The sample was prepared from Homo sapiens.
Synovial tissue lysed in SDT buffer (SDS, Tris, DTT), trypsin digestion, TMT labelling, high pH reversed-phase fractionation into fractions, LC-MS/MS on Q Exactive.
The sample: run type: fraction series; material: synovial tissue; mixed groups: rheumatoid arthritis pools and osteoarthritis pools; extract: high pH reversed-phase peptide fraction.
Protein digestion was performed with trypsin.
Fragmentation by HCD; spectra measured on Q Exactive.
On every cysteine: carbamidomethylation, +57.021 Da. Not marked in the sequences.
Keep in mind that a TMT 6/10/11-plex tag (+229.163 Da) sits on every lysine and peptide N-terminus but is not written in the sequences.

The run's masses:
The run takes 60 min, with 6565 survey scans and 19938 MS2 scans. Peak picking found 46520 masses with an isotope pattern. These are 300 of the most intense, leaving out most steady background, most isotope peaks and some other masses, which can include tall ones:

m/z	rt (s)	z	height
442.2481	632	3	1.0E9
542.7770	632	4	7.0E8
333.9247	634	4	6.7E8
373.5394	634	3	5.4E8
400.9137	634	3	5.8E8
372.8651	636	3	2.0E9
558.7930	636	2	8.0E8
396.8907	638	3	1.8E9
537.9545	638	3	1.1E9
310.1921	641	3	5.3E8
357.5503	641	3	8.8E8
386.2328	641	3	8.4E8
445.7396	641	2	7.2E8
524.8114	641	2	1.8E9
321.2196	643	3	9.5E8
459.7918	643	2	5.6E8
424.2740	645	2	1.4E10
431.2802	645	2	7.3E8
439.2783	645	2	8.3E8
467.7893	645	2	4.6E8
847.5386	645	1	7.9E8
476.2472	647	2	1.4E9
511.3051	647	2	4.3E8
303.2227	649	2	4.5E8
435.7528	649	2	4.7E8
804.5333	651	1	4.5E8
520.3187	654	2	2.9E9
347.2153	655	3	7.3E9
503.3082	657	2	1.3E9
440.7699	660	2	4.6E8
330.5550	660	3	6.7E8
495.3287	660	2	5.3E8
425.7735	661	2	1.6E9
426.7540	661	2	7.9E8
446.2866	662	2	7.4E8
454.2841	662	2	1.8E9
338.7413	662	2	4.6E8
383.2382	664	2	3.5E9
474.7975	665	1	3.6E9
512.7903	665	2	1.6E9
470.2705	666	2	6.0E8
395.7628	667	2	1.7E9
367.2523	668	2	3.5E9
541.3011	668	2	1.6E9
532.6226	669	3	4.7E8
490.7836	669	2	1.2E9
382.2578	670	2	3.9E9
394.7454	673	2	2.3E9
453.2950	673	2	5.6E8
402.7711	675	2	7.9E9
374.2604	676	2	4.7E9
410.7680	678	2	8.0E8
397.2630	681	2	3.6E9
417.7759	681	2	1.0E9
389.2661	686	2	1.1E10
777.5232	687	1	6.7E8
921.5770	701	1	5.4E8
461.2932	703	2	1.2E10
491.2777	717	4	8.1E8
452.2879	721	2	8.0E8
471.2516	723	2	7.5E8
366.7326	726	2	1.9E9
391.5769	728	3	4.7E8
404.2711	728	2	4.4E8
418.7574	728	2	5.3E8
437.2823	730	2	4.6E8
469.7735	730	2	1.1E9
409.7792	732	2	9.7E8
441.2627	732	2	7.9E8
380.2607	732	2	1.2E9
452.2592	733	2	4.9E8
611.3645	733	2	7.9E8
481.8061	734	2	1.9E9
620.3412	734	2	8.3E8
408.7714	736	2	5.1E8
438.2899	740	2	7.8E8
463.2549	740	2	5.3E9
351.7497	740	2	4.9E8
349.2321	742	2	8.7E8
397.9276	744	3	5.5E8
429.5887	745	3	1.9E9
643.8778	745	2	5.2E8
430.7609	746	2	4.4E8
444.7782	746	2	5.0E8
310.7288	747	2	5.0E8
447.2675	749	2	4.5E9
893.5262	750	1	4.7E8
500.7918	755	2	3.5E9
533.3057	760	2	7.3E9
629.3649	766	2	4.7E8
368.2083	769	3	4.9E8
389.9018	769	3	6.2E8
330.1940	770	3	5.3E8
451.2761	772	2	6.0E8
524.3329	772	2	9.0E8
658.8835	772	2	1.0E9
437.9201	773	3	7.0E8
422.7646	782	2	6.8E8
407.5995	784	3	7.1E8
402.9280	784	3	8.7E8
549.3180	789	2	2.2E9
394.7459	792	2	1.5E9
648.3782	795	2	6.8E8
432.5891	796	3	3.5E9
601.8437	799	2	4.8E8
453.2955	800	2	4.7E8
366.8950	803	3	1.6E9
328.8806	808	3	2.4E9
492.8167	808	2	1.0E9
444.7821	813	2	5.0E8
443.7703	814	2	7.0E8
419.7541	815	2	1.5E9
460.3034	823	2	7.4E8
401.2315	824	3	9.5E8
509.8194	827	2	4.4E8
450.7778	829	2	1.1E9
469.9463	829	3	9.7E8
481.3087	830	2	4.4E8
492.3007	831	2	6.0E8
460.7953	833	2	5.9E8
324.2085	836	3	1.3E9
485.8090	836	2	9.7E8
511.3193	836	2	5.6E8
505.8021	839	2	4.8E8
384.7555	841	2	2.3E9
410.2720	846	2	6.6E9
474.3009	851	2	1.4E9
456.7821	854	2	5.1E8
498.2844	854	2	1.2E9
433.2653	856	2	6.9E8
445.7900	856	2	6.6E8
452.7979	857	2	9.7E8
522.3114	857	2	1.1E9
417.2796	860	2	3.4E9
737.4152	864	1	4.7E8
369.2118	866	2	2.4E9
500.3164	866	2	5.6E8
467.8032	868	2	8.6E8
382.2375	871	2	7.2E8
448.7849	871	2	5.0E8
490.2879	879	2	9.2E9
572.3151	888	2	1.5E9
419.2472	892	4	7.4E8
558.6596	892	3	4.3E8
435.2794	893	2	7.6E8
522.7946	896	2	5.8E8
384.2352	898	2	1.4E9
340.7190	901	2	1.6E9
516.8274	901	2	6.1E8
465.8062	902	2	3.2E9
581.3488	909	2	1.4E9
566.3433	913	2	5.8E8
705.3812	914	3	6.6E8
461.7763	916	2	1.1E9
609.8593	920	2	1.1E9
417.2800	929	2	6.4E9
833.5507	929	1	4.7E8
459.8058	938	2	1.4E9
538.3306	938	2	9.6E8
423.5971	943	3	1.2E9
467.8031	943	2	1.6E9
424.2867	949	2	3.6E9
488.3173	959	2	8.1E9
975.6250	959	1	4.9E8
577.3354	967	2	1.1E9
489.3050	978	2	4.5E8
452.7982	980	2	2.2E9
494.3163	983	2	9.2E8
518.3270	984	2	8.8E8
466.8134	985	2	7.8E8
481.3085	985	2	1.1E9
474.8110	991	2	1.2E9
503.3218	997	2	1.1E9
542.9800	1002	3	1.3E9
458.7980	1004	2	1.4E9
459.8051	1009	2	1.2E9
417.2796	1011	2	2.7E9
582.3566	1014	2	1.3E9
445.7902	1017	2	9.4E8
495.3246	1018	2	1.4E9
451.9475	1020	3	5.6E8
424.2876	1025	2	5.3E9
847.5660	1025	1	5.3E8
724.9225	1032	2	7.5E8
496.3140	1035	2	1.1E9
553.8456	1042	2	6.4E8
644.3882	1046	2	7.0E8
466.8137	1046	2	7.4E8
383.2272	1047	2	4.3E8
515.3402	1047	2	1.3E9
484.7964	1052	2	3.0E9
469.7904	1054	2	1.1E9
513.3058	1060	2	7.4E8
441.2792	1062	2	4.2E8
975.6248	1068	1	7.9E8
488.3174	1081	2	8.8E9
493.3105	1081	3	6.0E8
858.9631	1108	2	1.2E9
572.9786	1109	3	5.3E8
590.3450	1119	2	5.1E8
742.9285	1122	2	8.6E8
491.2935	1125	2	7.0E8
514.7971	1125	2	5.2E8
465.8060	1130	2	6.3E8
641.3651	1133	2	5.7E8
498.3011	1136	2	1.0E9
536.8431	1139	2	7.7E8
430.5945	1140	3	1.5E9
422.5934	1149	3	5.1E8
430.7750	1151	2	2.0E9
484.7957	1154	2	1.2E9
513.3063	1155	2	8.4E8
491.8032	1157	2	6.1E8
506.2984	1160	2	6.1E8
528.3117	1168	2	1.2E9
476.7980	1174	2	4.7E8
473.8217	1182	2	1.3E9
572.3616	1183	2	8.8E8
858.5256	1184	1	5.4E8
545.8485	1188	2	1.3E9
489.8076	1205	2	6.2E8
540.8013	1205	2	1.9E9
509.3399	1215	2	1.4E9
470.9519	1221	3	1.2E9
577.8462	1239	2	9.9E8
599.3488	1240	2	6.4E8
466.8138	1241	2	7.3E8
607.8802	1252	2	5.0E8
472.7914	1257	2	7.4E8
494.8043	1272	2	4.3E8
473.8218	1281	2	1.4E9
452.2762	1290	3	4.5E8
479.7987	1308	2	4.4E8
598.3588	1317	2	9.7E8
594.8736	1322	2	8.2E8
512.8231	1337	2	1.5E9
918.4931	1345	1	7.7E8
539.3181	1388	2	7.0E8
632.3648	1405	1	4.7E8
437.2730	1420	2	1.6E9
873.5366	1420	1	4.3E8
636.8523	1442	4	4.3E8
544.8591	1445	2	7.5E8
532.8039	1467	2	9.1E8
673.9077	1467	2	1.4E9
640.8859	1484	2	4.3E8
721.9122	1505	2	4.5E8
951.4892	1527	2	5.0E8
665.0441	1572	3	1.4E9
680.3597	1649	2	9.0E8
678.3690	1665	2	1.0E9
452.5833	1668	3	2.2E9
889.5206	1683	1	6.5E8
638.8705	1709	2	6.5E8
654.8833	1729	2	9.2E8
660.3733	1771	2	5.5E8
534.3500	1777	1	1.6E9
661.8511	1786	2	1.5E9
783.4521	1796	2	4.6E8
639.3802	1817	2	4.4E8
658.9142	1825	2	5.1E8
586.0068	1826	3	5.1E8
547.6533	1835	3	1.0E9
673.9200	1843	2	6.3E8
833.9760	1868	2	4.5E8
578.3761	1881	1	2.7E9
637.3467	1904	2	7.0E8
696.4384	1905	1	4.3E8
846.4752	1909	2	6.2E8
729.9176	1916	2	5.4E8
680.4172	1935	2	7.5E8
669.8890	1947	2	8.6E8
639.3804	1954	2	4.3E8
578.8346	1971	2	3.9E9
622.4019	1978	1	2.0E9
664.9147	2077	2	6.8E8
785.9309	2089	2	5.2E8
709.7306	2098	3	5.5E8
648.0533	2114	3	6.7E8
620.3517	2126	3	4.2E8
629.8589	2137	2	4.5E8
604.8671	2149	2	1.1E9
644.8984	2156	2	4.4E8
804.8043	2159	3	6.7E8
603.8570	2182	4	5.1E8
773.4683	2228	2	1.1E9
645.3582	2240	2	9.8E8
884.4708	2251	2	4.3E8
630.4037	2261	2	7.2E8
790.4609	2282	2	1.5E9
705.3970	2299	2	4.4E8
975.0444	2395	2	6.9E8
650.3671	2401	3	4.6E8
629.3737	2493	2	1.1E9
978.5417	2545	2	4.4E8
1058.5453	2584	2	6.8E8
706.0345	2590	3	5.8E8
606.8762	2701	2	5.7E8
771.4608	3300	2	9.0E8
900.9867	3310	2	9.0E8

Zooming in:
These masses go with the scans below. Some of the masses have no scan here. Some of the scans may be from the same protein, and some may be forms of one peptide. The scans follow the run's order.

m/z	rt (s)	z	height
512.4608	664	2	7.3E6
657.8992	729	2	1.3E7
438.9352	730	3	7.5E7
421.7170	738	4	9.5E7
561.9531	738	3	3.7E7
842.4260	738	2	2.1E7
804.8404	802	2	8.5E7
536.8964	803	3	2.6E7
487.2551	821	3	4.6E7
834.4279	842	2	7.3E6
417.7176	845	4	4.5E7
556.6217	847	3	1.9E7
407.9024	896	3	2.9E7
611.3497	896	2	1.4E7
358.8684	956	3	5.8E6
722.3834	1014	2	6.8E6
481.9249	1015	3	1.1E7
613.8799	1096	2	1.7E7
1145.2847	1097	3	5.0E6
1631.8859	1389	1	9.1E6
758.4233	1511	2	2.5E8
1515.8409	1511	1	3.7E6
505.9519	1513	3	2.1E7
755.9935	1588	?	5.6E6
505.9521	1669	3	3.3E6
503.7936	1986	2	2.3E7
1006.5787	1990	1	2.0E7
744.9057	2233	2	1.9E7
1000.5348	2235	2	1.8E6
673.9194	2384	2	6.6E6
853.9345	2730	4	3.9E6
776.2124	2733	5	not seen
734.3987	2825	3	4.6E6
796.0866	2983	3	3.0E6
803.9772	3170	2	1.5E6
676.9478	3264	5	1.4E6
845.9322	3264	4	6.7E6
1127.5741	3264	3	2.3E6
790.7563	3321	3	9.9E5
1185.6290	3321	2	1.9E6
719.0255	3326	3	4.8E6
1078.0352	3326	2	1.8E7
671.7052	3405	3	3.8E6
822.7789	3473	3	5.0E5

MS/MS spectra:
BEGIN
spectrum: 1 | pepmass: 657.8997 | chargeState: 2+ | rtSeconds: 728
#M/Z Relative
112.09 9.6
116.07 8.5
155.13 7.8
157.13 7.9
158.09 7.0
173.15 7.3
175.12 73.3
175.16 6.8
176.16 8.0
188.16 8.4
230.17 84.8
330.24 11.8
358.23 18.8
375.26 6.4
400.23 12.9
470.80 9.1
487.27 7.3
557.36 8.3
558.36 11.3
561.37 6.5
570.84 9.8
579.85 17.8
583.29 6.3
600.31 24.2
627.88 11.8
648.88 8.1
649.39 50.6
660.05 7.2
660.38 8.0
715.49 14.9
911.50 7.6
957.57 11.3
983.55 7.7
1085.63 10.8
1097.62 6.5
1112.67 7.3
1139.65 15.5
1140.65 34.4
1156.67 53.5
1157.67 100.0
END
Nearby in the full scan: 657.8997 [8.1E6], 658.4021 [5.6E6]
Best match: QKPQAER
Chance of being right: 85%
Source protein: Elongation factor 1-gamma (EEF1G, P26641)
Peak identities: 175.12 -> y1 | 600.31 -> y5 | 957.57 -> y6 | 358.23 -> b1 | 715.49 -> b2 | 470.80 -> b4^2 | 570.84 -> b6^2 | 158.09 -> y1-NH3 | 583.29 -> y5-NH3 | 330.24 -> a1 | 649.39 -> parent-NH3^2 | 112.09 -> immonium R-NH3 | 230.17 -> cleaved tag

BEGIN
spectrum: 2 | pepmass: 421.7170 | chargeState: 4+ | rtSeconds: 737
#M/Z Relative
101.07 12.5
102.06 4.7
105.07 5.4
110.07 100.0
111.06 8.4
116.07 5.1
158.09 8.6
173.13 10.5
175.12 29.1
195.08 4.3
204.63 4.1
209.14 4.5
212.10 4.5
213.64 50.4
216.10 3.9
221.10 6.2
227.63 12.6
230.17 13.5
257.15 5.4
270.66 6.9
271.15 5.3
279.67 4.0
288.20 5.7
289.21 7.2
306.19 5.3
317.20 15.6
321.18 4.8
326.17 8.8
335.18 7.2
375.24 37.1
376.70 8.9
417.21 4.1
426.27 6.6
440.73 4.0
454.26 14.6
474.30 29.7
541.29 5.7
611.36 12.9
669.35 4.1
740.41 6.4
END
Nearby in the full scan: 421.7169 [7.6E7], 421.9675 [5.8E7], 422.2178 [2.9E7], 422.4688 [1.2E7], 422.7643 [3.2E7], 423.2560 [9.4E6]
Best match: SHSQM[Oxidation]QEHVSLR
Chance of being right: 99%
Source protein: Collagen alpha-1(VI) chain (COL6A1, P12109)
Peak identities: 175.12 -> y1 | 288.20 -> y2 | 375.24 -> y3 | 474.30 -> y4 | 611.36 -> y5 | 306.19 -> y5^2 | 740.41 -> y6 | 317.20 -> b1 | 454.26 -> b2 | 227.63 -> b2^2 | 541.29 -> b3 | 271.15 -> b3^2 | 669.35 -> b4 | 335.18 -> b4^2 | 158.09 -> y1-NH3 | 326.17 -> b4-H2O^2 | 289.21 -> a1 | 417.21 -> parent-H2O^4 | 216.10 -> int. SQ | 101.07 -> immonium Q | 102.06 -> immonium E | 110.07 -> immonium H | 230.17 -> cleaved tag

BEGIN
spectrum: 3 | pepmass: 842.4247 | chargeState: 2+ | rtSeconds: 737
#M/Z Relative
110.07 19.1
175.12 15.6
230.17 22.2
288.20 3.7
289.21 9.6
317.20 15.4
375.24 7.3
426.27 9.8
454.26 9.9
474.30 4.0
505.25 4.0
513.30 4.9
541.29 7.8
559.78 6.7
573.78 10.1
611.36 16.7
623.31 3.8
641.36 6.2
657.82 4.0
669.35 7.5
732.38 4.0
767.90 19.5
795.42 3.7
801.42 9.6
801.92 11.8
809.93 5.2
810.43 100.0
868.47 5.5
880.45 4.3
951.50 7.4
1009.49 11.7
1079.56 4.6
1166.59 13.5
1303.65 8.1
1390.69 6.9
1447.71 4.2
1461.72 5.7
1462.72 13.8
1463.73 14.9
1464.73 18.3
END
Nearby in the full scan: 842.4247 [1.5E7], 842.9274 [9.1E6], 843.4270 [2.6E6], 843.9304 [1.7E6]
Same neutral mass as scan 2, at another charge and at about the same time. Shared peaks include that scan's b2, b3, b4, y1, y2, y3, y4 and y5.
Best match: SHSQM[Oxidation]QEHVSLR
Chance of being right: 99%
Source protein: Collagen alpha-1(VI) chain (COL6A1, P12109)
Peak identities: 175.12 -> y1 | 288.20 -> y2 | 375.24 -> y3 | 474.30 -> y4 | 611.36 -> y5 | 868.47 -> y7 | 317.20 -> b1 | 454.26 -> b2 | 541.29 -> b3 | 669.35 -> b4 | 951.50 -> y8-CH4SO | 1079.56 -> y9-CH4SO | 1166.59 -> y10-CH4SO | 1303.65 -> y11-CH4SO | 880.45 -> b6-CH4SO | 1009.49 -> b7-CH4SO | 289.21 -> a1 | 426.27 -> a2 | 513.30 -> a3 | 641.36 -> a4 | 810.43 -> parent-CH4SO^2 | 110.07 -> immonium H | 230.17 -> cleaved tag

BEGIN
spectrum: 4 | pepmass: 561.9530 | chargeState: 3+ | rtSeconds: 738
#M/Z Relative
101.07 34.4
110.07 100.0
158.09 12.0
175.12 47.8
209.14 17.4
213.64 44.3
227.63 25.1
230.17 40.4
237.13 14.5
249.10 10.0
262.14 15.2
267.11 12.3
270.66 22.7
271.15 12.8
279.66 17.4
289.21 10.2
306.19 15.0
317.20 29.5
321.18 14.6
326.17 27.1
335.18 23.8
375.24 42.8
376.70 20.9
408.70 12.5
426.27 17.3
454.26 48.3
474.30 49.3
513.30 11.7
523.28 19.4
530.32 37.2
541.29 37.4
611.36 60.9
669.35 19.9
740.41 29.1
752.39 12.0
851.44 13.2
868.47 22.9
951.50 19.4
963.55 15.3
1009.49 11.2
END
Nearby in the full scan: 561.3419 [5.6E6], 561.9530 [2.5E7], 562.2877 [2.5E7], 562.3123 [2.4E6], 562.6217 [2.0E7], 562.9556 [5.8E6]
The same neutral mass as scan 2, in a different charge state and at about the same time. The peaks in common include that scan's b4, b4^2, y1, y3, y4, y5, y5^2 and y6.
Best match: SHSQM[Oxidation]QEHVSLR
Chance of being right: 99%
Source protein: Collagen alpha-1(VI) chain (COL6A1, P12109)
Peak identities: 175.12 -> y1 | 375.24 -> y3 | 474.30 -> y4 | 611.36 -> y5 | 306.19 -> y5^2 | 740.41 -> y6 | 868.47 -> y7 | 317.20 -> b1 | 454.26 -> b2 | 227.63 -> b2^2 | 541.29 -> b3 | 271.15 -> b3^2 | 669.35 -> b4 | 335.18 -> b4^2 | 408.70 -> b5^2 | 158.09 -> y1-NH3 | 851.44 -> y7-NH3 | 951.50 -> y8-CH4SO | 523.28 -> b3-H2O | 262.14 -> b3-H2O^2 | 326.17 -> b4-H2O^2 | 752.39 -> b5-CH4SO | 1009.49 -> b7-CH4SO | 289.21 -> a1 | 426.27 -> a2 | 513.30 -> a3 | 209.14 -> int. HV-CO | 237.13 -> int. HV | 249.10 -> int. EH-H2O | 267.11 -> int. EH | 101.07 -> immonium Q | 110.07 -> immonium H | 230.17 -> cleaved tag

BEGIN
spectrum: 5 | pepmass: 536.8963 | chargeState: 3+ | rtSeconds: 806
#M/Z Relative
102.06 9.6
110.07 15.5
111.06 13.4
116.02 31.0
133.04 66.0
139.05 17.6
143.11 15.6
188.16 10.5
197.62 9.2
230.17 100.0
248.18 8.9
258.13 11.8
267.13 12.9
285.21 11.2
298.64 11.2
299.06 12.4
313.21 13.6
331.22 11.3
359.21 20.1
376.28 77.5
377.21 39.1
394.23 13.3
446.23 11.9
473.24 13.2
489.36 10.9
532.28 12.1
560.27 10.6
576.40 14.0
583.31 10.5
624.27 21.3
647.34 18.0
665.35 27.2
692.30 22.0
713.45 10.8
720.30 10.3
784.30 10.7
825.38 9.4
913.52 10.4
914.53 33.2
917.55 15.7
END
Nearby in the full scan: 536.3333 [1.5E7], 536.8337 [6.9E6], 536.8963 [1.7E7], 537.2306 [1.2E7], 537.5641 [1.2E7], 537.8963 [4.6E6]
Best match: M[Oxidation]CSCCECK
Chance of being right: 99%
Source protein: Collagen alpha-1(VI) chain (COL6A1, P12109)
Peak identities: 376.28 -> y1 | 665.35 -> y3 | 825.38 -> y4 | 377.21 -> b1 | 624.27 -> b3 | 784.30 -> b4 | 647.34 -> y3-H2O | 473.24 -> b2-CH4SO | 560.27 -> b3-CH4SO | 720.30 -> b4-CH4SO | 102.06 -> immonium E | 133.04 -> immonium C(cam) | 230.17 -> cleaved tag

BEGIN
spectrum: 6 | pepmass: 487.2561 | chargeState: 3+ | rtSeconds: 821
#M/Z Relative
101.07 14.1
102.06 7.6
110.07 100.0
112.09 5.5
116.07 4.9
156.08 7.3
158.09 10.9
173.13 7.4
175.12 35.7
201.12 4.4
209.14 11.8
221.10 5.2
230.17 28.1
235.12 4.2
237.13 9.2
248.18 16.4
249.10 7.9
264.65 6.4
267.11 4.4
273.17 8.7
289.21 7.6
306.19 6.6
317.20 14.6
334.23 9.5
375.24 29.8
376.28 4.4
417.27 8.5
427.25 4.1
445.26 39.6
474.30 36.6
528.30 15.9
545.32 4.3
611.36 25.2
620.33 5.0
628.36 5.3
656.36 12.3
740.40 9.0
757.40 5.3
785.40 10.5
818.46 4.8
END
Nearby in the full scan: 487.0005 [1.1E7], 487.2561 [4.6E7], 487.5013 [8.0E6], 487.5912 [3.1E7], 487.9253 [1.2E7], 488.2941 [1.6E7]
Against scan 3, this peptide measures about 224.09 Da lighter. The peaks in common include that scan's b1, y1, y3, y4 and y5. Shifted by that mass: scan 3's b4 to 445.26 (b2 here).
Best match: SQM[Oxidation]QEHVSLR
Chance of being right: 99%
Source protein: Collagen alpha-1(VI) chain (COL6A1, P12109)
Peak identities: 175.12 -> y1 | 375.24 -> y3 | 474.30 -> y4 | 611.36 -> y5 | 306.19 -> y5^2 | 740.40 -> y6 | 317.20 -> b1 | 445.26 -> b2 | 158.09 -> y1-NH3 | 427.25 -> b2-H2O | 528.30 -> b3-CH4SO | 656.36 -> b4-CH4SO | 785.40 -> b5-CH4SO | 289.21 -> a1 | 417.27 -> a2 | 173.13 -> int. SL-CO | 201.12 -> int. SL | 209.14 -> int. HV-CO | 237.13 -> int. HV | 249.10 -> int. EH-H2O | 267.11 -> int. EH | 101.07 -> immonium Q | 102.06 -> immonium E | 110.07 -> immonium H | 112.09 -> immonium R-NH3 | 230.17 -> cleaved tag

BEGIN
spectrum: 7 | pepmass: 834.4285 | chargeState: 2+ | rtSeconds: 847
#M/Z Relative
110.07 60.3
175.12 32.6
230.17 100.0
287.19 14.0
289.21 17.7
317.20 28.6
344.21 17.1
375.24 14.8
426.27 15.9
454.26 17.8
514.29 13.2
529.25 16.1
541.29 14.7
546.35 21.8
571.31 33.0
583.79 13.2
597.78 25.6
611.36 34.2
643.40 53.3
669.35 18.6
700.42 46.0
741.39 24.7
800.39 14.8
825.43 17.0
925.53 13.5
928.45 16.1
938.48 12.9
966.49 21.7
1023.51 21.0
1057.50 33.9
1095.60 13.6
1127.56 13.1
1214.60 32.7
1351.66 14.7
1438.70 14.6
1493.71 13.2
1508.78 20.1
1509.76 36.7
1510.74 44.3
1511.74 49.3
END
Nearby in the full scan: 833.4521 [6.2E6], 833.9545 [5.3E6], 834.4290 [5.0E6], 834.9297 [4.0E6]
Relative to scan 3, the neutral mass is about 15.99 Da lighter. The peaks in common include that scan's b1, b2, b3, b4, y1, y3 and y5.
Best match: SHSQMQEHVSLR
Chance of being right: 99%
Source protein: Collagen alpha-1(VI) chain (COL6A1, P12109)
Peak identities: 175.12 -> y1 | 375.24 -> y3 | 611.36 -> y5 | 1127.56 -> y9 | 1214.60 -> y10 | 1351.66 -> y11 | 317.20 -> b1 | 454.26 -> b2 | 541.29 -> b3 | 669.35 -> b4 | 800.39 -> b5 | 928.45 -> b6 | 1057.50 -> b7 | 529.25 -> b7^2 | 597.78 -> b8^2 | 289.21 -> a1 | 426.27 -> a2 | 110.07 -> immonium H | 230.17 -> cleaved tag

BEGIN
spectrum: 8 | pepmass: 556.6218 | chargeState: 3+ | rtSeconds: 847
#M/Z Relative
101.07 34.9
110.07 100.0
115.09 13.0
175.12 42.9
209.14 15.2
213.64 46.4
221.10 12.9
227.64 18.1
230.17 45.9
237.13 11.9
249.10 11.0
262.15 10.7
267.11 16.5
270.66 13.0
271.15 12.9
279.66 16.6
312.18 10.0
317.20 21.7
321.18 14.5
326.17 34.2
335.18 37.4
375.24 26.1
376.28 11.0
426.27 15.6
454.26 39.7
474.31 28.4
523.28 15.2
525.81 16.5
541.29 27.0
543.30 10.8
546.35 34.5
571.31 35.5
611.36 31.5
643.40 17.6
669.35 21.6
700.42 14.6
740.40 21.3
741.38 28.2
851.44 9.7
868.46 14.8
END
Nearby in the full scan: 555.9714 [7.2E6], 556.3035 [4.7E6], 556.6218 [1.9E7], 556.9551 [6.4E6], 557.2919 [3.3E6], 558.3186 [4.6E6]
Same neutral mass as scan 7, at another charge and at about the same time. The peaks in common include scan 7's b1, b2, b3, b4, y1, y3 and y5.
Best match: SHSQMQEHVSLR
Chance of being right: 99%
Source protein: Collagen alpha-1(VI) chain (COL6A1, P12109)
Peak identities: 175.12 -> y1 | 375.24 -> y3 | 474.31 -> y4 | 611.36 -> y5 | 740.40 -> y6 | 868.46 -> y7 | 317.20 -> b1 | 454.26 -> b2 | 227.64 -> b2^2 | 541.29 -> b3 | 271.15 -> b3^2 | 669.35 -> b4 | 335.18 -> b4^2 | 851.44 -> y7-NH3 | 523.28 -> b3-H2O | 262.15 -> b3-H2O^2 | 326.17 -> b4-H2O^2 | 426.27 -> a2 | 209.14 -> int. HV-CO | 237.13 -> int. HV | 249.10 -> int. EH-H2O | 267.11 -> int. EH | 101.07 -> immonium Q | 110.07 -> immonium H | 230.17 -> cleaved tag

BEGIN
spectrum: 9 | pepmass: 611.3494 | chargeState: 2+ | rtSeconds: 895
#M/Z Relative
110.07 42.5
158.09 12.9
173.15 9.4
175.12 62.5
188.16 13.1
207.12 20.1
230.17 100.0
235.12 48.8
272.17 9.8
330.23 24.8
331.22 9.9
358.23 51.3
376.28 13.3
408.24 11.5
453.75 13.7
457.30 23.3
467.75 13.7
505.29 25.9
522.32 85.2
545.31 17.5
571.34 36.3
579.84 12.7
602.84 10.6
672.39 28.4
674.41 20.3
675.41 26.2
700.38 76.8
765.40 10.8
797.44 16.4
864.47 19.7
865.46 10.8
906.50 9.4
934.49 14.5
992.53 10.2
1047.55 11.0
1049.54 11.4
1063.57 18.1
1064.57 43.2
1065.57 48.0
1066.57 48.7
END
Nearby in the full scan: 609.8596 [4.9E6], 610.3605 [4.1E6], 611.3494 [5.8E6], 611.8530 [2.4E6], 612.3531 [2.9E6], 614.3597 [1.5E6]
Best match: QVNEPHIR
Chance of being right: 99%
Source protein: Collagen alpha-1(VI) chain (COL6A1, P12109)
Peak identities: 175.12 -> y1 | 522.32 -> y4 | 765.40 -> y6 | 864.47 -> y7 | 358.23 -> b1 | 457.30 -> b2 | 571.34 -> b3 | 700.38 -> b4 | 797.44 -> b5 | 934.49 -> b6 | 467.75 -> b6^2 | 158.09 -> y1-NH3 | 408.24 -> y3-NH3 | 505.29 -> y4-NH3 | 330.23 -> a1 | 672.39 -> a4 | 906.50 -> a6 | 602.84 -> parent-NH3^2 | 207.12 -> int. PH-CO | 235.12 -> int. PH | 110.07 -> immonium H | 230.17 -> cleaved tag

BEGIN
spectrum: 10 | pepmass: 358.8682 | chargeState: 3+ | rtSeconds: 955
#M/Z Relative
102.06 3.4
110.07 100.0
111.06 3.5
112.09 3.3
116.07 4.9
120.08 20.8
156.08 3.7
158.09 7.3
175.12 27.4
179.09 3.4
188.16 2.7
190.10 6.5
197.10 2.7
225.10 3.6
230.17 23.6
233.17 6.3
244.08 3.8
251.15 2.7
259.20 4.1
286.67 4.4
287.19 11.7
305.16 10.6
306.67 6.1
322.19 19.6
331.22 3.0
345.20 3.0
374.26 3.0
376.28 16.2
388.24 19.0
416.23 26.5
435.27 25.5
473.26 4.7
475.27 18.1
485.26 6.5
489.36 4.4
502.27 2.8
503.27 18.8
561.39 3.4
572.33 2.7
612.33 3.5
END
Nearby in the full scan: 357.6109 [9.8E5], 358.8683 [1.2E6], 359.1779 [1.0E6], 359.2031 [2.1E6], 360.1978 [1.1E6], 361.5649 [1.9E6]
Best match: GESHLFR
Chance of being right: 99%
Source protein: Collagen alpha-1(VI) chain (COL6A1, P12109)
Peak identities: 175.12 -> y1 | 322.19 -> y2 | 435.27 -> y3 | 572.33 -> y4 | 286.67 -> y4^2 | 287.19 -> b1 | 416.23 -> b2 | 503.27 -> b3 | 158.09 -> y1-NH3 | 305.16 -> y2-NH3 | 485.26 -> b3-H2O | 259.20 -> a1 | 388.24 -> a2 | 475.27 -> a3 | 197.10 -> int. SH-CO | 225.10 -> int. SH | 251.15 -> int. HL | 102.06 -> immonium E | 110.07 -> immonium H | 112.09 -> immonium R-NH3 | 120.08 -> immonium F | 230.17 -> cleaved tag

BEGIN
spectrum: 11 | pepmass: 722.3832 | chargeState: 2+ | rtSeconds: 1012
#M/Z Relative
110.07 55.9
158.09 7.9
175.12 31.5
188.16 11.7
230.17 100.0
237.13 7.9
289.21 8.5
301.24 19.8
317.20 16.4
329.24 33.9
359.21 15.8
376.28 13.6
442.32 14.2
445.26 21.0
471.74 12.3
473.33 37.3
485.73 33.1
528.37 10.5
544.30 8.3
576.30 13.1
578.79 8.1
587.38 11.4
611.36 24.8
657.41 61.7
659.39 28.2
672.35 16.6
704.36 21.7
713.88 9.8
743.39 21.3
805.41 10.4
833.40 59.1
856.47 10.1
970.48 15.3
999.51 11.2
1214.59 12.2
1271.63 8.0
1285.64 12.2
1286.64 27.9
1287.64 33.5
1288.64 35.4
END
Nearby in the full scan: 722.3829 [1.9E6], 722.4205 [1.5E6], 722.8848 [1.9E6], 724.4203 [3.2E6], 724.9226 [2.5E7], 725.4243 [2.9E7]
Compared with scan 6, this peptide measures about 15.99 Da lighter. The peaks in common include that scan's b1, b2, y1 and y5.
Best match: SQMQEHVSLR
Chance of being right: 99%
Source protein: Collagen alpha-1(VI) chain (COL6A1, P12109)
Peak identities: 175.12 -> y1 | 611.36 -> y5 | 999.51 -> y8 | 317.20 -> b1 | 445.26 -> b2 | 576.30 -> b3 | 704.36 -> b4 | 833.40 -> b5 | 485.73 -> b6^2 | 578.79 -> b8^2 | 158.09 -> y1-NH3 | 289.21 -> a1 | 805.41 -> a5 | 713.88 -> parent-NH3^2 | 110.07 -> immonium H | 230.17 -> cleaved tag

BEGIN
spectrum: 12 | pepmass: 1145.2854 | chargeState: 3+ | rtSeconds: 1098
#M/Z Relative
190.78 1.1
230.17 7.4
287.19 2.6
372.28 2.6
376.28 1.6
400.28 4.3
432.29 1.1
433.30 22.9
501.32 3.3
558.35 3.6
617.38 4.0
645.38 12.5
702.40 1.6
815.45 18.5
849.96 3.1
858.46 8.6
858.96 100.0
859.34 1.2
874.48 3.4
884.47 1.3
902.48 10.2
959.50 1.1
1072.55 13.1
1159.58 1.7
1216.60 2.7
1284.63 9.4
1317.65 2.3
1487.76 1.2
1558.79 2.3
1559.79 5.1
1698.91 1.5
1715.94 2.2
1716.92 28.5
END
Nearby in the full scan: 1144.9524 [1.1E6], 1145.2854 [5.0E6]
Best match: GQQMLARCPKSAETNIDQDINNLK selected as M+2
Chance of being right: 40%
Source protein: Dystonin (DST, Q03001), if the peptide is right
Peak identities: 376.28 -> y1 | 1716.92 -> y13 | 858.96 -> y13^2 | 902.48 -> y14^2 | 287.19 -> b1 | 858.46 -> b6 | 1715.94 -> b11 | 1698.91 -> b11-NH3 | 849.96 -> b11-NH3^2 | 645.38 -> int. KSAE | 230.17 -> cleaved tag

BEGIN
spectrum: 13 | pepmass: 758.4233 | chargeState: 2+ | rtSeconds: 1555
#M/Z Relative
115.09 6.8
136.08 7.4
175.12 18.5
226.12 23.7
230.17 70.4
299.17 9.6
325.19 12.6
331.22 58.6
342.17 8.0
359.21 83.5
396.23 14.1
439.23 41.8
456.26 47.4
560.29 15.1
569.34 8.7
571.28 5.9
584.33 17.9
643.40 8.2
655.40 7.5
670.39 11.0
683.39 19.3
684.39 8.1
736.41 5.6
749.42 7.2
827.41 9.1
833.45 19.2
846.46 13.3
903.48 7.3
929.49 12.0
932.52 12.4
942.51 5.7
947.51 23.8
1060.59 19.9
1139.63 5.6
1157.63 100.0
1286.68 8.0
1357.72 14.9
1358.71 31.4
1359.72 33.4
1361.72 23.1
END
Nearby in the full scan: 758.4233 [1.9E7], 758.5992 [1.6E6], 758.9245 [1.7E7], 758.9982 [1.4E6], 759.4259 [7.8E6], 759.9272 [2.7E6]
Best match: EPQVYTLPPSR
Chance of being right: 99%
Source protein: Immunoglobulin gamma-1 heavy chain (P0DOX5) (or a close relative)
Peak identities: 175.12 -> y1 | 569.34 -> y5 | 670.39 -> y6 | 833.45 -> y7 | 932.52 -> y8 | 359.21 -> b1 | 584.33 -> b3 | 683.39 -> b4 | 846.46 -> b5 | 947.51 -> b6 | 1060.59 -> b7 | 1157.63 -> b8 | 342.17 -> y3-NH3 | 439.23 -> y4-NH3 | 929.49 -> b6-H2O | 1139.63 -> b8-H2O | 331.22 -> a1 | 655.40 -> a4 | 749.42 -> parent-H2O^2 | 226.12 -> int. PQ | 325.19 -> int. PQV | 136.08 -> immonium Y | 230.17 -> cleaved tag

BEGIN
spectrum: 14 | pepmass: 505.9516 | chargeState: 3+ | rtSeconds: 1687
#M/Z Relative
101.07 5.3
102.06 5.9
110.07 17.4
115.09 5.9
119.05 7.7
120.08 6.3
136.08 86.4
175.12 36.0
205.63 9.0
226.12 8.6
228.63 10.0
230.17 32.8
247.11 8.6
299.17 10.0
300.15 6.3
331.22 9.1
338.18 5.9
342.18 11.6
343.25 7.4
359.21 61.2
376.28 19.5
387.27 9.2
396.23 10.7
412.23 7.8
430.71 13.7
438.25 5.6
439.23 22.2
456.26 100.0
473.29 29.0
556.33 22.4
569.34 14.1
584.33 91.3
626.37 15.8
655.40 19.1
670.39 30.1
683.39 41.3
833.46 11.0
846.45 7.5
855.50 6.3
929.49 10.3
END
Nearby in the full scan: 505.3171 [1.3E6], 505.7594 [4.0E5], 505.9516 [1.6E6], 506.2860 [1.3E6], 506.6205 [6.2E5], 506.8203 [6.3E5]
The same neutral mass as scan 13, in a different charge state, but 2 min later. Recurring here: that scan's b1, b3, b4, b5, y1, y5, y6 and y7.
Best match: EPQVYTLPPSR
Chance of being right: 99%
Source protein: Immunoglobulin gamma-1 heavy chain (P0DOX5) (or a close relative)
Peak identities: 175.12 -> y1 | 228.63 -> y4^2 | 569.34 -> y5 | 670.39 -> y6 | 833.46 -> y7 | 359.21 -> b1 | 584.33 -> b3 | 683.39 -> b4 | 846.45 -> b5 | 342.18 -> y3-NH3 | 438.25 -> y4-H2O | 439.23 -> y4-NH3 | 929.49 -> b6-H2O | 331.22 -> a1 | 556.33 -> a3 | 655.40 -> a4 | 226.12 -> int. PQ | 101.07 -> immonium Q | 102.06 -> immonium E | 136.08 -> immonium Y | 230.17 -> cleaved tag

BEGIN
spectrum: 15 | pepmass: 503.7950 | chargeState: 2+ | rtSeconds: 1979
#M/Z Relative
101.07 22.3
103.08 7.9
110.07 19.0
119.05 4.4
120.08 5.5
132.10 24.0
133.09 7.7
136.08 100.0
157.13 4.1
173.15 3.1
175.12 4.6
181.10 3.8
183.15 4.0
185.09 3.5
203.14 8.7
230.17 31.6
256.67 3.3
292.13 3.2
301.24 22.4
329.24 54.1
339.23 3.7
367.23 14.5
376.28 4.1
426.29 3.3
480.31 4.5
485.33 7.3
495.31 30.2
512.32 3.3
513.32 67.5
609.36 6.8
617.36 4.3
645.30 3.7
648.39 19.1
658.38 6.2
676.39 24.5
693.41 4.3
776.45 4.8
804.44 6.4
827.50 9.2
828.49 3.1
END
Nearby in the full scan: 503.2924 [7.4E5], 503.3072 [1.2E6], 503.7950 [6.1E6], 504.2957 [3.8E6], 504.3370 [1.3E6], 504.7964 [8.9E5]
Best match: VPSYQAL
Chance of being right: 99%
Source protein: Collagen alpha-1(VI) chain (COL6A1, P12109)
Peak identities: 132.10 -> y1 | 203.14 -> y2 | 329.24 -> b1 | 426.29 -> b2 | 513.32 -> b3 | 676.39 -> b4 | 804.44 -> b5 | 495.31 -> b3-H2O | 658.38 -> b4-H2O | 301.24 -> a1 | 485.33 -> a3 | 648.39 -> a4 | 776.45 -> a5 | 185.09 -> int. PS | 292.13 -> int. YQ | 101.07 -> immonium Q | 136.08 -> immonium Y | 230.17 -> cleaved tag

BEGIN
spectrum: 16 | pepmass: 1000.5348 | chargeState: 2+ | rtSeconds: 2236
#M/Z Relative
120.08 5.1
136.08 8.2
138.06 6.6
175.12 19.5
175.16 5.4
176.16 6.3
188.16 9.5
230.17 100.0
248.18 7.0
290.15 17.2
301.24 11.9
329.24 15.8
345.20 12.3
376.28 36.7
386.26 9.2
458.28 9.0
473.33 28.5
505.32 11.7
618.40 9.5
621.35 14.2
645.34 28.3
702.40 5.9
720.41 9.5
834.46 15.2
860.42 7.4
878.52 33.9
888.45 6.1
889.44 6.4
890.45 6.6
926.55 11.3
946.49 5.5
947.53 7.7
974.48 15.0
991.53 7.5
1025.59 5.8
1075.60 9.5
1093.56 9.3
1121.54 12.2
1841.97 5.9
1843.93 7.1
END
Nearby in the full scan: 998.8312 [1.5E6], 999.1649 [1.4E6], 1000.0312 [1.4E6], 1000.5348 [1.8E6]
Best match: no confident match

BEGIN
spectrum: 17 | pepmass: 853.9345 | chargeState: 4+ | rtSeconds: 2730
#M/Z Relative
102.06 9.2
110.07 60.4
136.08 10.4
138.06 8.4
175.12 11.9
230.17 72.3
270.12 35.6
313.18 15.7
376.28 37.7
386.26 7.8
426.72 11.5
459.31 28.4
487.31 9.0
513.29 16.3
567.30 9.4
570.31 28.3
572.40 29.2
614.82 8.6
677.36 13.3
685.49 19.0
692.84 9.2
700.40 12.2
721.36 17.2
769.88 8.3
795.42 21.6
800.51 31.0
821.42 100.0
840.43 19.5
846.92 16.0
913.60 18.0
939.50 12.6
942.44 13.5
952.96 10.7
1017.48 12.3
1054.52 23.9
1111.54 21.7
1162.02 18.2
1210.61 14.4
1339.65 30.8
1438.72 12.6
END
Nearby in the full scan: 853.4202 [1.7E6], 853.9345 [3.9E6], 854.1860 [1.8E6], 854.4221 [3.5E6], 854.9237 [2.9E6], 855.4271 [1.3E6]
Best match: GPEGPQGPP[Oxidation]GHQGPPGPDECEILDIIM[Oxidation]K
Chance of being right: 35%
Source protein: Collagen alpha-1(VI) chain (COL6A1, P12109), if the peptide is right
Peak identities: 376.28 -> y1 | 513.29 -> b3 | 570.31 -> b4 | 795.42 -> b6 | 692.84 -> b12^2 | 721.36 -> b13^2 | 769.88 -> b14^2 | 846.92 -> b16^2 | 952.96 -> b18^2 | 1017.48 -> b19^2 | 1162.02 -> b21^2 | 459.31 -> y2-CH4SO | 572.40 -> y3-CH4SO | 685.49 -> y4-CH4SO | 800.51 -> y5-CH4SO | 102.06 -> immonium E | 110.07 -> immonium H | 230.17 -> cleaved tag

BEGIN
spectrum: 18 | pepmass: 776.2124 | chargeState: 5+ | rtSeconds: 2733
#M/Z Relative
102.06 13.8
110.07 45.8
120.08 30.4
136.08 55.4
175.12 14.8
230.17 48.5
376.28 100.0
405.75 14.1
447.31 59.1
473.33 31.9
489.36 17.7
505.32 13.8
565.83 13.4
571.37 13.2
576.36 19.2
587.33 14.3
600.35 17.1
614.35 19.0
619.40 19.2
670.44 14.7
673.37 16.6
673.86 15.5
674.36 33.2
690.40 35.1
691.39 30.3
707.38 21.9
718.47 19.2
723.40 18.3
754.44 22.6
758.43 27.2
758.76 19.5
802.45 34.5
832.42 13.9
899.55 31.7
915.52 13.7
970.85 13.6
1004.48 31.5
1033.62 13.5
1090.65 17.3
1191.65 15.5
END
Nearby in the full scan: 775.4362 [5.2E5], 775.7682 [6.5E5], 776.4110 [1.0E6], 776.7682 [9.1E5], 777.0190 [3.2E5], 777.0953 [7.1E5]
Best match: YLIVVTDGHP[Oxidation]LEGYKEPCGGLEDAVNEAK
Chance of being right: 15%
Also possible: YLIVVTDGHPLEGYKEP[Oxidation]CGGLEDAVNEAK (15%)
Too few site-determining ions to place the modification firmly.
Source protein: Collagen alpha-1(VI) chain (COL6A1, P12109), if the peptide is right
Peak identities (top candidate): 376.28 -> y1 | 447.31 -> y2 | 576.36 -> y3 | 690.40 -> y4 | 619.40 -> b3 | 718.47 -> b4 | 1033.62 -> b7 | 1090.65 -> b8 | 614.35 -> b9^2 | 673.37 -> y4-NH3 | 102.06 -> immonium E | 110.07 -> immonium H | 136.08 -> immonium Y | 230.17 -> cleaved tag

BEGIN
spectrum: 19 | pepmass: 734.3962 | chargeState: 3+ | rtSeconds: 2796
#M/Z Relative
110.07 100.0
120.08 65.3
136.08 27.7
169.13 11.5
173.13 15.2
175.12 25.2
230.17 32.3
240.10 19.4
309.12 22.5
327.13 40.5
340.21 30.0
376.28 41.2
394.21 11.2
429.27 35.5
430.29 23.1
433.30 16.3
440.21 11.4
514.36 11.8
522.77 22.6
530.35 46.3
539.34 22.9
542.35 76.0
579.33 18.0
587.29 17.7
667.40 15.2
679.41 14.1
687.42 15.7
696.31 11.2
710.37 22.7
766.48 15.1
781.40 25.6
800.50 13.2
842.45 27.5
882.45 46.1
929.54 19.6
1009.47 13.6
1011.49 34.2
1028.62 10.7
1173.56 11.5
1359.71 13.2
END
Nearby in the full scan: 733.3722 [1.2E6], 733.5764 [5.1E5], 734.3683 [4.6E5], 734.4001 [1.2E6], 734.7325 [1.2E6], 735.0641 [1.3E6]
Best match: AGALHYSDEVEIIQGLTR
Chance of being right: 99%
Source protein: Collagen alpha-1(VI) chain (COL6A1, P12109)
Peak identities: 175.12 -> y1 | 687.42 -> y6 | 800.50 -> y7 | 929.54 -> y8 | 1028.62 -> y9 | 579.33 -> y10^2 | 1359.71 -> y12 | 429.27 -> b3 | 542.35 -> b4 | 679.41 -> b5 | 340.21 -> b5^2 | 522.77 -> b8^2 | 587.29 -> b9^2 | 514.36 -> a4 | 110.07 -> immonium H | 136.08 -> immonium Y | 230.17 -> cleaved tag

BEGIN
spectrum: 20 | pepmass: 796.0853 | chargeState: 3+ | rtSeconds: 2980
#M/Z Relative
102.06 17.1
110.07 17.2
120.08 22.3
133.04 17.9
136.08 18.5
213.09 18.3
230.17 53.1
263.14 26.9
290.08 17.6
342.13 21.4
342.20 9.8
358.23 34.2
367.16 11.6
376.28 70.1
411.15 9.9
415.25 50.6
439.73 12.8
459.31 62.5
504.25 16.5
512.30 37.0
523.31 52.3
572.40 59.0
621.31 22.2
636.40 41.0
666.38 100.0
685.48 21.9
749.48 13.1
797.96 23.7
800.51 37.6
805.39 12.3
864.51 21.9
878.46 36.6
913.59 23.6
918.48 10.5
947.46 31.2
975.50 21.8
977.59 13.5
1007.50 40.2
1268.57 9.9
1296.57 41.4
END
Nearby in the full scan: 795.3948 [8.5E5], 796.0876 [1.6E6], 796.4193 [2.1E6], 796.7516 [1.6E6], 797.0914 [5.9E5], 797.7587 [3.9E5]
Best match: QGPPGPDECEILDIIM[Oxidation]K
Chance of being right: 99%
Source protein: Collagen alpha-1(VI) chain (COL6A1, P12109)
Peak identities: 376.28 -> y1 | 523.31 -> y2 | 636.40 -> y3 | 749.48 -> y4 | 864.51 -> y5 | 977.59 -> y6 | 358.23 -> b1 | 415.25 -> b2 | 512.30 -> b3 | 666.38 -> b5 | 878.46 -> b7 | 1007.50 -> b8 | 1296.57 -> b10 | 459.31 -> y2-CH4SO | 572.40 -> y3-CH4SO | 685.48 -> y4-CH4SO | 800.51 -> y5-CH4SO | 913.59 -> y6-CH4SO | 1268.57 -> a10 | 213.09 -> int. PD | 290.08 -> int. EC | 342.13 -> int. PDE | 342.20 -> int. ILD | 367.16 -> int. PGPD | 102.06 -> immonium E | 133.04 -> immonium C(cam) | 230.17 -> cleaved tag

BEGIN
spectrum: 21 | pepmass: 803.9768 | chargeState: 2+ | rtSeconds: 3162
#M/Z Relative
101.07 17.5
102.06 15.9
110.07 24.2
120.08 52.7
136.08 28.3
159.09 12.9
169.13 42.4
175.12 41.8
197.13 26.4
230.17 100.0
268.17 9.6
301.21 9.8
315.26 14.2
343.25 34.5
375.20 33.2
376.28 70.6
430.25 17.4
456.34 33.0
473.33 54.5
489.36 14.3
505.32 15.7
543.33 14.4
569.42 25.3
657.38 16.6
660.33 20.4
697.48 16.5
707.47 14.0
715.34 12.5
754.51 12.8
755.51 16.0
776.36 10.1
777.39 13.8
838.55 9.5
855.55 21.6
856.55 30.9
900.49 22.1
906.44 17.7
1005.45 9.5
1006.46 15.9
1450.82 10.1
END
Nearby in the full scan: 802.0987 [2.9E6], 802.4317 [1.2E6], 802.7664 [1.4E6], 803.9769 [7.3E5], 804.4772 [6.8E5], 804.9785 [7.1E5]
Best match: AELLEDAFLK
Chance of being right: 99%
Source protein: Collagen alpha-1(VI) chain (COL6A1, P12109)
Peak identities: 376.28 -> y1 | 489.36 -> y2 | 707.47 -> y4 | 301.21 -> b1 | 430.25 -> b2 | 543.33 -> b3 | 900.49 -> b6 | 102.06 -> immonium E | 120.08 -> immonium F | 230.17 -> cleaved tag

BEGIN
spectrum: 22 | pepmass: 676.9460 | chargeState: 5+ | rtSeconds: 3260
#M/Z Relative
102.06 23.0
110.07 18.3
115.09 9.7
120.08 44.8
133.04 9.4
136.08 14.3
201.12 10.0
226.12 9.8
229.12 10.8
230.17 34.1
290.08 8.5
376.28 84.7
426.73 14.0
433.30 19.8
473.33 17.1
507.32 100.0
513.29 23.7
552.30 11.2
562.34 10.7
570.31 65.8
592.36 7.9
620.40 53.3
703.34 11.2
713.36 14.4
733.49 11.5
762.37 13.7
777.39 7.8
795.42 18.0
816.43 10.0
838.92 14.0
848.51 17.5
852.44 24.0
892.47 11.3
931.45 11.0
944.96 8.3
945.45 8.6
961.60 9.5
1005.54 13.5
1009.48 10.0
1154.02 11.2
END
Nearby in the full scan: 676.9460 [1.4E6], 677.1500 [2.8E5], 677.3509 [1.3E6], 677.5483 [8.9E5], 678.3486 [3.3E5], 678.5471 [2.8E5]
Best match: GPEGPQGPPGHQGPPGPDECEILDIIMK
Chance of being right: 99%
Source protein: Collagen alpha-1(VI) chain (COL6A1, P12109)
Peak identities: 376.28 -> y1 | 507.32 -> y2 | 620.40 -> y3 | 733.49 -> y4 | 848.51 -> y5 | 961.60 -> y6 | 513.29 -> b3 | 570.31 -> b4 | 795.42 -> b6 | 852.44 -> b7 | 713.36 -> b13^2 | 838.92 -> b16^2 | 944.96 -> b18^2 | 1009.48 -> b19^2 | 1154.02 -> b21^2 | 552.30 -> b4-H2O | 201.12 -> int. LD-CO | 226.12 -> int. PQ | 229.12 -> int. LD | 290.08 -> int. EC | 102.06 -> immonium E | 110.07 -> immonium H | 133.04 -> immonium C(cam) | 230.17 -> cleaved tag

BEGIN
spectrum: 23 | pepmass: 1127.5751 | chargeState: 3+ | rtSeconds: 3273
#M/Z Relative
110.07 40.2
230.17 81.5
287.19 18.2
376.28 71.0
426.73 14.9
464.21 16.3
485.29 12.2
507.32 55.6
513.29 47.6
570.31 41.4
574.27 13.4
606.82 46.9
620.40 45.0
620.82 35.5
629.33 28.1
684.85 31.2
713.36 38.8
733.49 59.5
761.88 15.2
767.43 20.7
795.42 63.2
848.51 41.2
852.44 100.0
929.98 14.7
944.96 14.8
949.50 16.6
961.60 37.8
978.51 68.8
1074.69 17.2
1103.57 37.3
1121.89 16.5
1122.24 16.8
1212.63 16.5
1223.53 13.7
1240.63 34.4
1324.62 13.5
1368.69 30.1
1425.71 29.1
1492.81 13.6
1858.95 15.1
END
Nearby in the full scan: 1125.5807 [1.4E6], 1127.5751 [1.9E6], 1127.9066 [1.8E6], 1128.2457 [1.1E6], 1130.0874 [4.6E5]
The same neutral mass as scan 22, in a different charge state and at about the same time. Shared peaks include scan 22's b13^2, b18^2, y1, y2, y3, y4, y5 and y6.
Best match: GPEGPQGPPGHQGPPGPDECEILDIIMK
Chance of being right: 99%
Source protein: Collagen alpha-1(VI) chain (COL6A1, P12109)
Peak identities: 376.28 -> y1 | 507.32 -> y2 | 620.40 -> y3 | 733.49 -> y4 | 848.51 -> y5 | 961.60 -> y6 | 1074.69 -> y7 | 1492.81 -> y10 | 1858.95 -> y14 | 929.98 -> y14^2 | 978.51 -> y15^2 | 287.19 -> b1 | 513.29 -> b3 | 570.31 -> b4 | 795.42 -> b6 | 852.44 -> b7 | 949.50 -> b8 | 1103.57 -> b10 | 1240.63 -> b11 | 620.82 -> b11^2 | 1368.69 -> b12 | 684.85 -> b12^2 | 1425.71 -> b13 | 713.36 -> b13^2 | 761.88 -> b14^2 | 944.96 -> b18^2 | 1324.62 -> b24^2 | 485.29 -> a3 | 767.43 -> a6 | 1212.63 -> a11 | 1121.89 -> parent-NH3^3 | 464.21 -> int. PPGPD | 574.27 -> int. PPGHQG | 110.07 -> immonium H | 230.17 -> cleaved tag

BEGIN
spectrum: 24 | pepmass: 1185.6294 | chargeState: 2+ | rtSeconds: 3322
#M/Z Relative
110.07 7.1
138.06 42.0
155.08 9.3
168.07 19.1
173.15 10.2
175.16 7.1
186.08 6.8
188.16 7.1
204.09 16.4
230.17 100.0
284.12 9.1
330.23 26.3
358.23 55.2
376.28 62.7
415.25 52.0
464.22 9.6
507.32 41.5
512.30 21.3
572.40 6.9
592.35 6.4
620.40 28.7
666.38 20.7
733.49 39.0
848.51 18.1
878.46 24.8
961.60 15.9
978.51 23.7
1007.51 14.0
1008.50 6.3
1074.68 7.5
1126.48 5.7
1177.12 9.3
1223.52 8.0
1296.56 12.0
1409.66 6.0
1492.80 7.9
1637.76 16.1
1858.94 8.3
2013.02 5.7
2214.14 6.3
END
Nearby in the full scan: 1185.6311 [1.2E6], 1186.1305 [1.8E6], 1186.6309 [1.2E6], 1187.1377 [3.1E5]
Relative to scan 20, the neutral mass is about 15.99 Da lighter. The peaks in common include scan 20's b1, b2, b3, b5, b7, b8, b10 and y1. Shifted by that mass: that scan's y2 to 507.32, y3 to 620.40, y4 to 733.49, y5 to 848.51, y6 to 961.60.
Best match: QGPPGPDECEILDIIMK
Chance of being right: 99%
Source protein: Collagen alpha-1(VI) chain (COL6A1, P12109)
Peak identities: 376.28 -> y1 | 507.32 -> y2 | 620.40 -> y3 | 733.49 -> y4 | 848.51 -> y5 | 961.60 -> y6 | 1074.68 -> y7 | 1492.80 -> y10 | 1858.94 -> y14 | 978.51 -> y15^2 | 2013.02 -> y16 | 358.23 -> b1 | 415.25 -> b2 | 512.30 -> b3 | 666.38 -> b5 | 878.46 -> b7 | 1007.51 -> b8 | 1296.56 -> b10 | 1409.66 -> b11 | 1637.76 -> b13 | 330.23 -> a1 | 1177.12 -> parent-NH3^2 | 155.08 -> int. GP | 230.17 -> cleaved tag

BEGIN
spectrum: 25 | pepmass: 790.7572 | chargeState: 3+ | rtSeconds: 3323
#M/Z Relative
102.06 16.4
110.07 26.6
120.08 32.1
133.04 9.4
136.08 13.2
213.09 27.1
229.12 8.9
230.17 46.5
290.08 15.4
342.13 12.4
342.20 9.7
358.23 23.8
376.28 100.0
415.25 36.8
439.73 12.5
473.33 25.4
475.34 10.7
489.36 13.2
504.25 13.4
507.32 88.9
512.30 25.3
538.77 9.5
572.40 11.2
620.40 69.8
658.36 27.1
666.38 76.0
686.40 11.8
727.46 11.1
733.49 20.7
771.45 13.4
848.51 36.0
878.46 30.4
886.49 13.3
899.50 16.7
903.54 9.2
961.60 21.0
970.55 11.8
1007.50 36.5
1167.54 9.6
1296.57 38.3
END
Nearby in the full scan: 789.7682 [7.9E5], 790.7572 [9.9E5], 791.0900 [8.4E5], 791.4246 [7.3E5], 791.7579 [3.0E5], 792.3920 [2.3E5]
The same neutral mass as scan 24, in a different charge state and at about the same time. Recurring here: scan 24's b8, b10, y1, y2, y3, y4, y5 and y6.
Best match: QGPPGPDECEILDIIMK
Chance of being right: 99%
Source protein: Collagen alpha-1(VI) chain (COL6A1, P12109)
Peak identities: 376.28 -> y1 | 507.32 -> y2 | 620.40 -> y3 | 733.49 -> y4 | 848.51 -> y5 | 961.60 -> y6 | 358.23 -> b1 | 415.25 -> b2 | 512.30 -> b3 | 666.38 -> b5 | 878.46 -> b7 | 1007.50 -> b8 | 1167.54 -> b9 | 1296.57 -> b10 | 213.09 -> int. PD | 229.12 -> int. LD | 290.08 -> int. EC | 342.13 -> int. PDE | 342.20 -> int. ILD | 102.06 -> immonium E | 133.04 -> immonium C(cam) | 230.17 -> cleaved tag

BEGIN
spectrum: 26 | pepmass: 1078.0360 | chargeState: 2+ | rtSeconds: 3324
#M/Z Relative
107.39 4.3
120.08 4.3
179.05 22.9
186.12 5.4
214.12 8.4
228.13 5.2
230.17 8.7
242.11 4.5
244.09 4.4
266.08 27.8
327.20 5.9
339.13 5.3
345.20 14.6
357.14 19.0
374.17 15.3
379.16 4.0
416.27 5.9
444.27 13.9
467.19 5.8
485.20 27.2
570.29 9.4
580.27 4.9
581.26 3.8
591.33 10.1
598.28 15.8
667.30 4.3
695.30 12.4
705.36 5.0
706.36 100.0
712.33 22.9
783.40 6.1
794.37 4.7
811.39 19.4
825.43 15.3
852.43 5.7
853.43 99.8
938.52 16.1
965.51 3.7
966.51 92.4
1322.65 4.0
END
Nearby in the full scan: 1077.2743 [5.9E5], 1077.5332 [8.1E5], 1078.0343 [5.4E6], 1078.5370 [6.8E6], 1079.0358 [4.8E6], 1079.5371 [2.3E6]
Best match: DVFDFIPGSDQLNVISC
Chance of being right: 99%
Source protein: Collagen alpha-1(VI) chain (COL6A1, P12109)
Peak identities: 179.05 -> y1 | 266.08 -> y2 | 379.16 -> y3 | 705.36 -> y6 | 345.20 -> b1 | 444.27 -> b2 | 591.33 -> b3 | 706.36 -> b4 | 853.43 -> b5 | 966.51 -> b6 | 1322.65 -> b10 | 416.27 -> a2 | 825.43 -> a5 | 938.52 -> a6 | 186.12 -> int. NV-CO | 214.12 -> int. NV | 228.13 -> int. LN | 242.11 -> int. PGS | 244.09 -> int. DQ | 327.20 -> int. LNV | 357.14 -> int. PGSD | 485.20 -> int. PGSDQ | 598.28 -> int. PGSDQL | 120.08 -> immonium F | 230.17 -> cleaved tag

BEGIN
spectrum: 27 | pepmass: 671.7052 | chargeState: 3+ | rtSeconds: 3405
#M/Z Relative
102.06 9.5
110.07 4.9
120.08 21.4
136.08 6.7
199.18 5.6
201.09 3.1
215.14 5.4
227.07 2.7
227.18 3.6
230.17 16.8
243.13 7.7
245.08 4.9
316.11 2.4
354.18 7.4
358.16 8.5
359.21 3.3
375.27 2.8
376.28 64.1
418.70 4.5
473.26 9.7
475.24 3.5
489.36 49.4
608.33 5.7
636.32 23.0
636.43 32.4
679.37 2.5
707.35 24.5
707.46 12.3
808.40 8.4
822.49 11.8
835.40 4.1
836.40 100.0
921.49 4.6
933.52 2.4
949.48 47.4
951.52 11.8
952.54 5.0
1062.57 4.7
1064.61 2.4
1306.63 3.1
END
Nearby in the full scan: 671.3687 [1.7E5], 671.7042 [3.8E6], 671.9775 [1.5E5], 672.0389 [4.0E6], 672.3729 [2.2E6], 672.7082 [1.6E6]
Relative to scan 21, this peptide measures about 406.15 Da heavier. The peaks in common include that scan's y1, y2 and y4. Shifted by that mass: that scan's b1 to 707.35 (b4 here), b2 to 836.40 (b5 here), b3 to 949.48 (b6 here), b6 to 1306.63 (b9 here).
Best match: ENYAELLEDAFLK
Chance of being right: 99%
Source protein: Collagen alpha-1(VI) chain (COL6A1, P12109)
Peak identities: 376.28 -> y1 | 489.36 -> y2 | 636.43 -> y3 | 707.46 -> y4 | 822.49 -> y5 | 359.21 -> b1 | 473.26 -> b2 | 636.32 -> b3 | 707.35 -> b4 | 836.40 -> b5 | 949.48 -> b6 | 1062.57 -> b7 | 1306.63 -> b9 | 933.52 -> y6-H2O | 608.33 -> a3 | 808.40 -> a5 | 921.49 -> a6 | 199.18 -> int. LL-CO | 201.09 -> int. AE | 215.14 -> int. EL-CO | 227.07 -> int. ED-H2O | 227.18 -> int. LL | 243.13 -> int. EL | 245.08 -> int. ED | 316.11 -> int. EDA | 358.16 -> int. LED | 102.06 -> immonium E | 120.08 -> immonium F | 136.08 -> immonium Y | 230.17 -> cleaved tag

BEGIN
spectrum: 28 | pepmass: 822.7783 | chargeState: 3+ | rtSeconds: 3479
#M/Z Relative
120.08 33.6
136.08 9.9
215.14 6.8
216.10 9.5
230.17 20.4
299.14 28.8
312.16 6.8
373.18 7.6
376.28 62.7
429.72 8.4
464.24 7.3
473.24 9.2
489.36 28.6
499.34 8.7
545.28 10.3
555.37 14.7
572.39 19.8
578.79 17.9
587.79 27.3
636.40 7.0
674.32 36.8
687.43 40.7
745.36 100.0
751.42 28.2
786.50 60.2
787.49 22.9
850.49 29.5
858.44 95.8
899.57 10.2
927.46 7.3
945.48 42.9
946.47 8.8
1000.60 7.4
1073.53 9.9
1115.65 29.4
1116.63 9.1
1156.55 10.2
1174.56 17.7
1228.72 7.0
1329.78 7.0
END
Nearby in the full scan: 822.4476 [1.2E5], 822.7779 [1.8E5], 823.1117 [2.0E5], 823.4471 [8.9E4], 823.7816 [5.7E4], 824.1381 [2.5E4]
Best match: DAEEAISQTIDTIVDM[Oxidation]IK
Chance of being right: 99%
Source protein: Collagen alpha-1(VI) chain (COL6A1, P12109)
Peak identities: 376.28 -> y1 | 489.36 -> y2 | 636.40 -> y3 | 751.42 -> y4 | 850.49 -> y5 | 545.28 -> b3 | 674.32 -> b4 | 745.36 -> b5 | 858.44 -> b6 | 945.48 -> b7 | 1073.53 -> b8 | 1174.56 -> b9 | 572.39 -> y3-CH4SO | 687.43 -> y4-CH4SO | 786.50 -> y5-CH4SO | 1115.65 -> y8-CH4SO | 1329.78 -> y10-CH4SO | 927.46 -> b7-H2O | 1156.55 -> b9-H2O | 215.14 -> int. TI | 216.10 -> int. SQ | 230.17 -> cleaved tag

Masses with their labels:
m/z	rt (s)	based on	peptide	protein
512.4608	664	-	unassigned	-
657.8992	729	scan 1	QKPQAER	EEF1G
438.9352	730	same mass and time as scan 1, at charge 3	QKPQAER	EEF1G
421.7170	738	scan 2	SHSQM[Oxidation]QEHVSLR	COL6A1
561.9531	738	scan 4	SHSQM[Oxidation]QEHVSLR	COL6A1
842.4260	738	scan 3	SHSQM[Oxidation]QEHVSLR	COL6A1
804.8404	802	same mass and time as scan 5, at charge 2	M[Oxidation]CSCCECK	COL6A1
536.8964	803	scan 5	M[Oxidation]CSCCECK	COL6A1
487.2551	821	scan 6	SQM[Oxidation]QEHVSLR	COL6A1
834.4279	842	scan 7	SHSQMQEHVSLR	COL6A1
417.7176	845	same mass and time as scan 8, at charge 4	SHSQMQEHVSLR	COL6A1
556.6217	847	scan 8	SHSQMQEHVSLR	COL6A1
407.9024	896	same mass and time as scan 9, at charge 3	QVNEPHIR	COL6A1
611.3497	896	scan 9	QVNEPHIR	COL6A1
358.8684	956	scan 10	GESHLFR	COL6A1
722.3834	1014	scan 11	SQMQEHVSLR	COL6A1
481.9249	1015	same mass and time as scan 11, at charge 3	SQMQEHVSLR	COL6A1
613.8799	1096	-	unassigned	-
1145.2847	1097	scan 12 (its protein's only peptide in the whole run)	GQQMLARCPKSAETNIDQDINNLK selected as M+2 (only a guess)	DST, if the peptide is right (rests on one peptide)
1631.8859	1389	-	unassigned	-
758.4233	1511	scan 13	EPQVYTLPPSR	Immunoglobulin gamma-1 heavy chain (P0DOX5) (or a close relative)
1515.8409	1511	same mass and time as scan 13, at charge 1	EPQVYTLPPSR	Immunoglobulin gamma-1 heavy chain (P0DOX5) (or a close relative)
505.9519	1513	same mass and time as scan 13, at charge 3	EPQVYTLPPSR	Immunoglobulin gamma-1 heavy chain (P0DOX5) (or a close relative)
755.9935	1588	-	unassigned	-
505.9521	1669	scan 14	EPQVYTLPPSR	Immunoglobulin gamma-1 heavy chain (P0DOX5) (or a close relative)
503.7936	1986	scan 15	VPSYQAL	COL6A1
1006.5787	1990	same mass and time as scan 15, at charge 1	VPSYQAL	COL6A1
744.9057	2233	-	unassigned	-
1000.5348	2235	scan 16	unassigned	-
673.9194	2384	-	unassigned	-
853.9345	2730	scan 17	GPEGPQGPP[Oxidation]GHQGPPGPDECEILDIIM[Oxidation]K (only a guess)	COL6A1, if the peptide is right
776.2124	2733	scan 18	YLIVVTDGHP[Oxidation]LEGYKEPCGGLEDAVNEAK (only a guess)	COL6A1, if the peptide is right
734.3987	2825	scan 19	AGALHYSDEVEIIQGLTR	COL6A1
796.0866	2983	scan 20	QGPPGPDECEILDIIM[Oxidation]K	COL6A1
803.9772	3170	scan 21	AELLEDAFLK	COL6A1
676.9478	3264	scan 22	GPEGPQGPPGHQGPPGPDECEILDIIMK	COL6A1
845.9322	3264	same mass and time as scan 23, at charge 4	GPEGPQGPPGHQGPPGPDECEILDIIMK	COL6A1
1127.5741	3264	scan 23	GPEGPQGPPGHQGPPGPDECEILDIIMK	COL6A1
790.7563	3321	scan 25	QGPPGPDECEILDIIMK	COL6A1
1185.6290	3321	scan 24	QGPPGPDECEILDIIMK	COL6A1
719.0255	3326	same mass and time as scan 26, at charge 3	DVFDFIPGSDQLNVISC	COL6A1
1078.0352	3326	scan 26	DVFDFIPGSDQLNVISC	COL6A1
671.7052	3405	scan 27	ENYAELLEDAFLK	COL6A1
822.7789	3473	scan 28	DAEEAISQTIDTIVDM[Oxidation]IK	COL6A1

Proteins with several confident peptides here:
- Scans 2, 3, 4, 5, 6, 7, 8, 9, 10, 11, 15, 19, 20, 21, 22, 23, 24, 25, 26, 27 and 28: 13 peptides of Collagen alpha-1(VI) chain (COL6A1, P12109). These scans cover residues 88-105, 223-240, 575-610, 666-677, 758-774, 791-803, 977-984 and 999-1012 of its 1028 residues. Scans 17 and 18 may belong here too.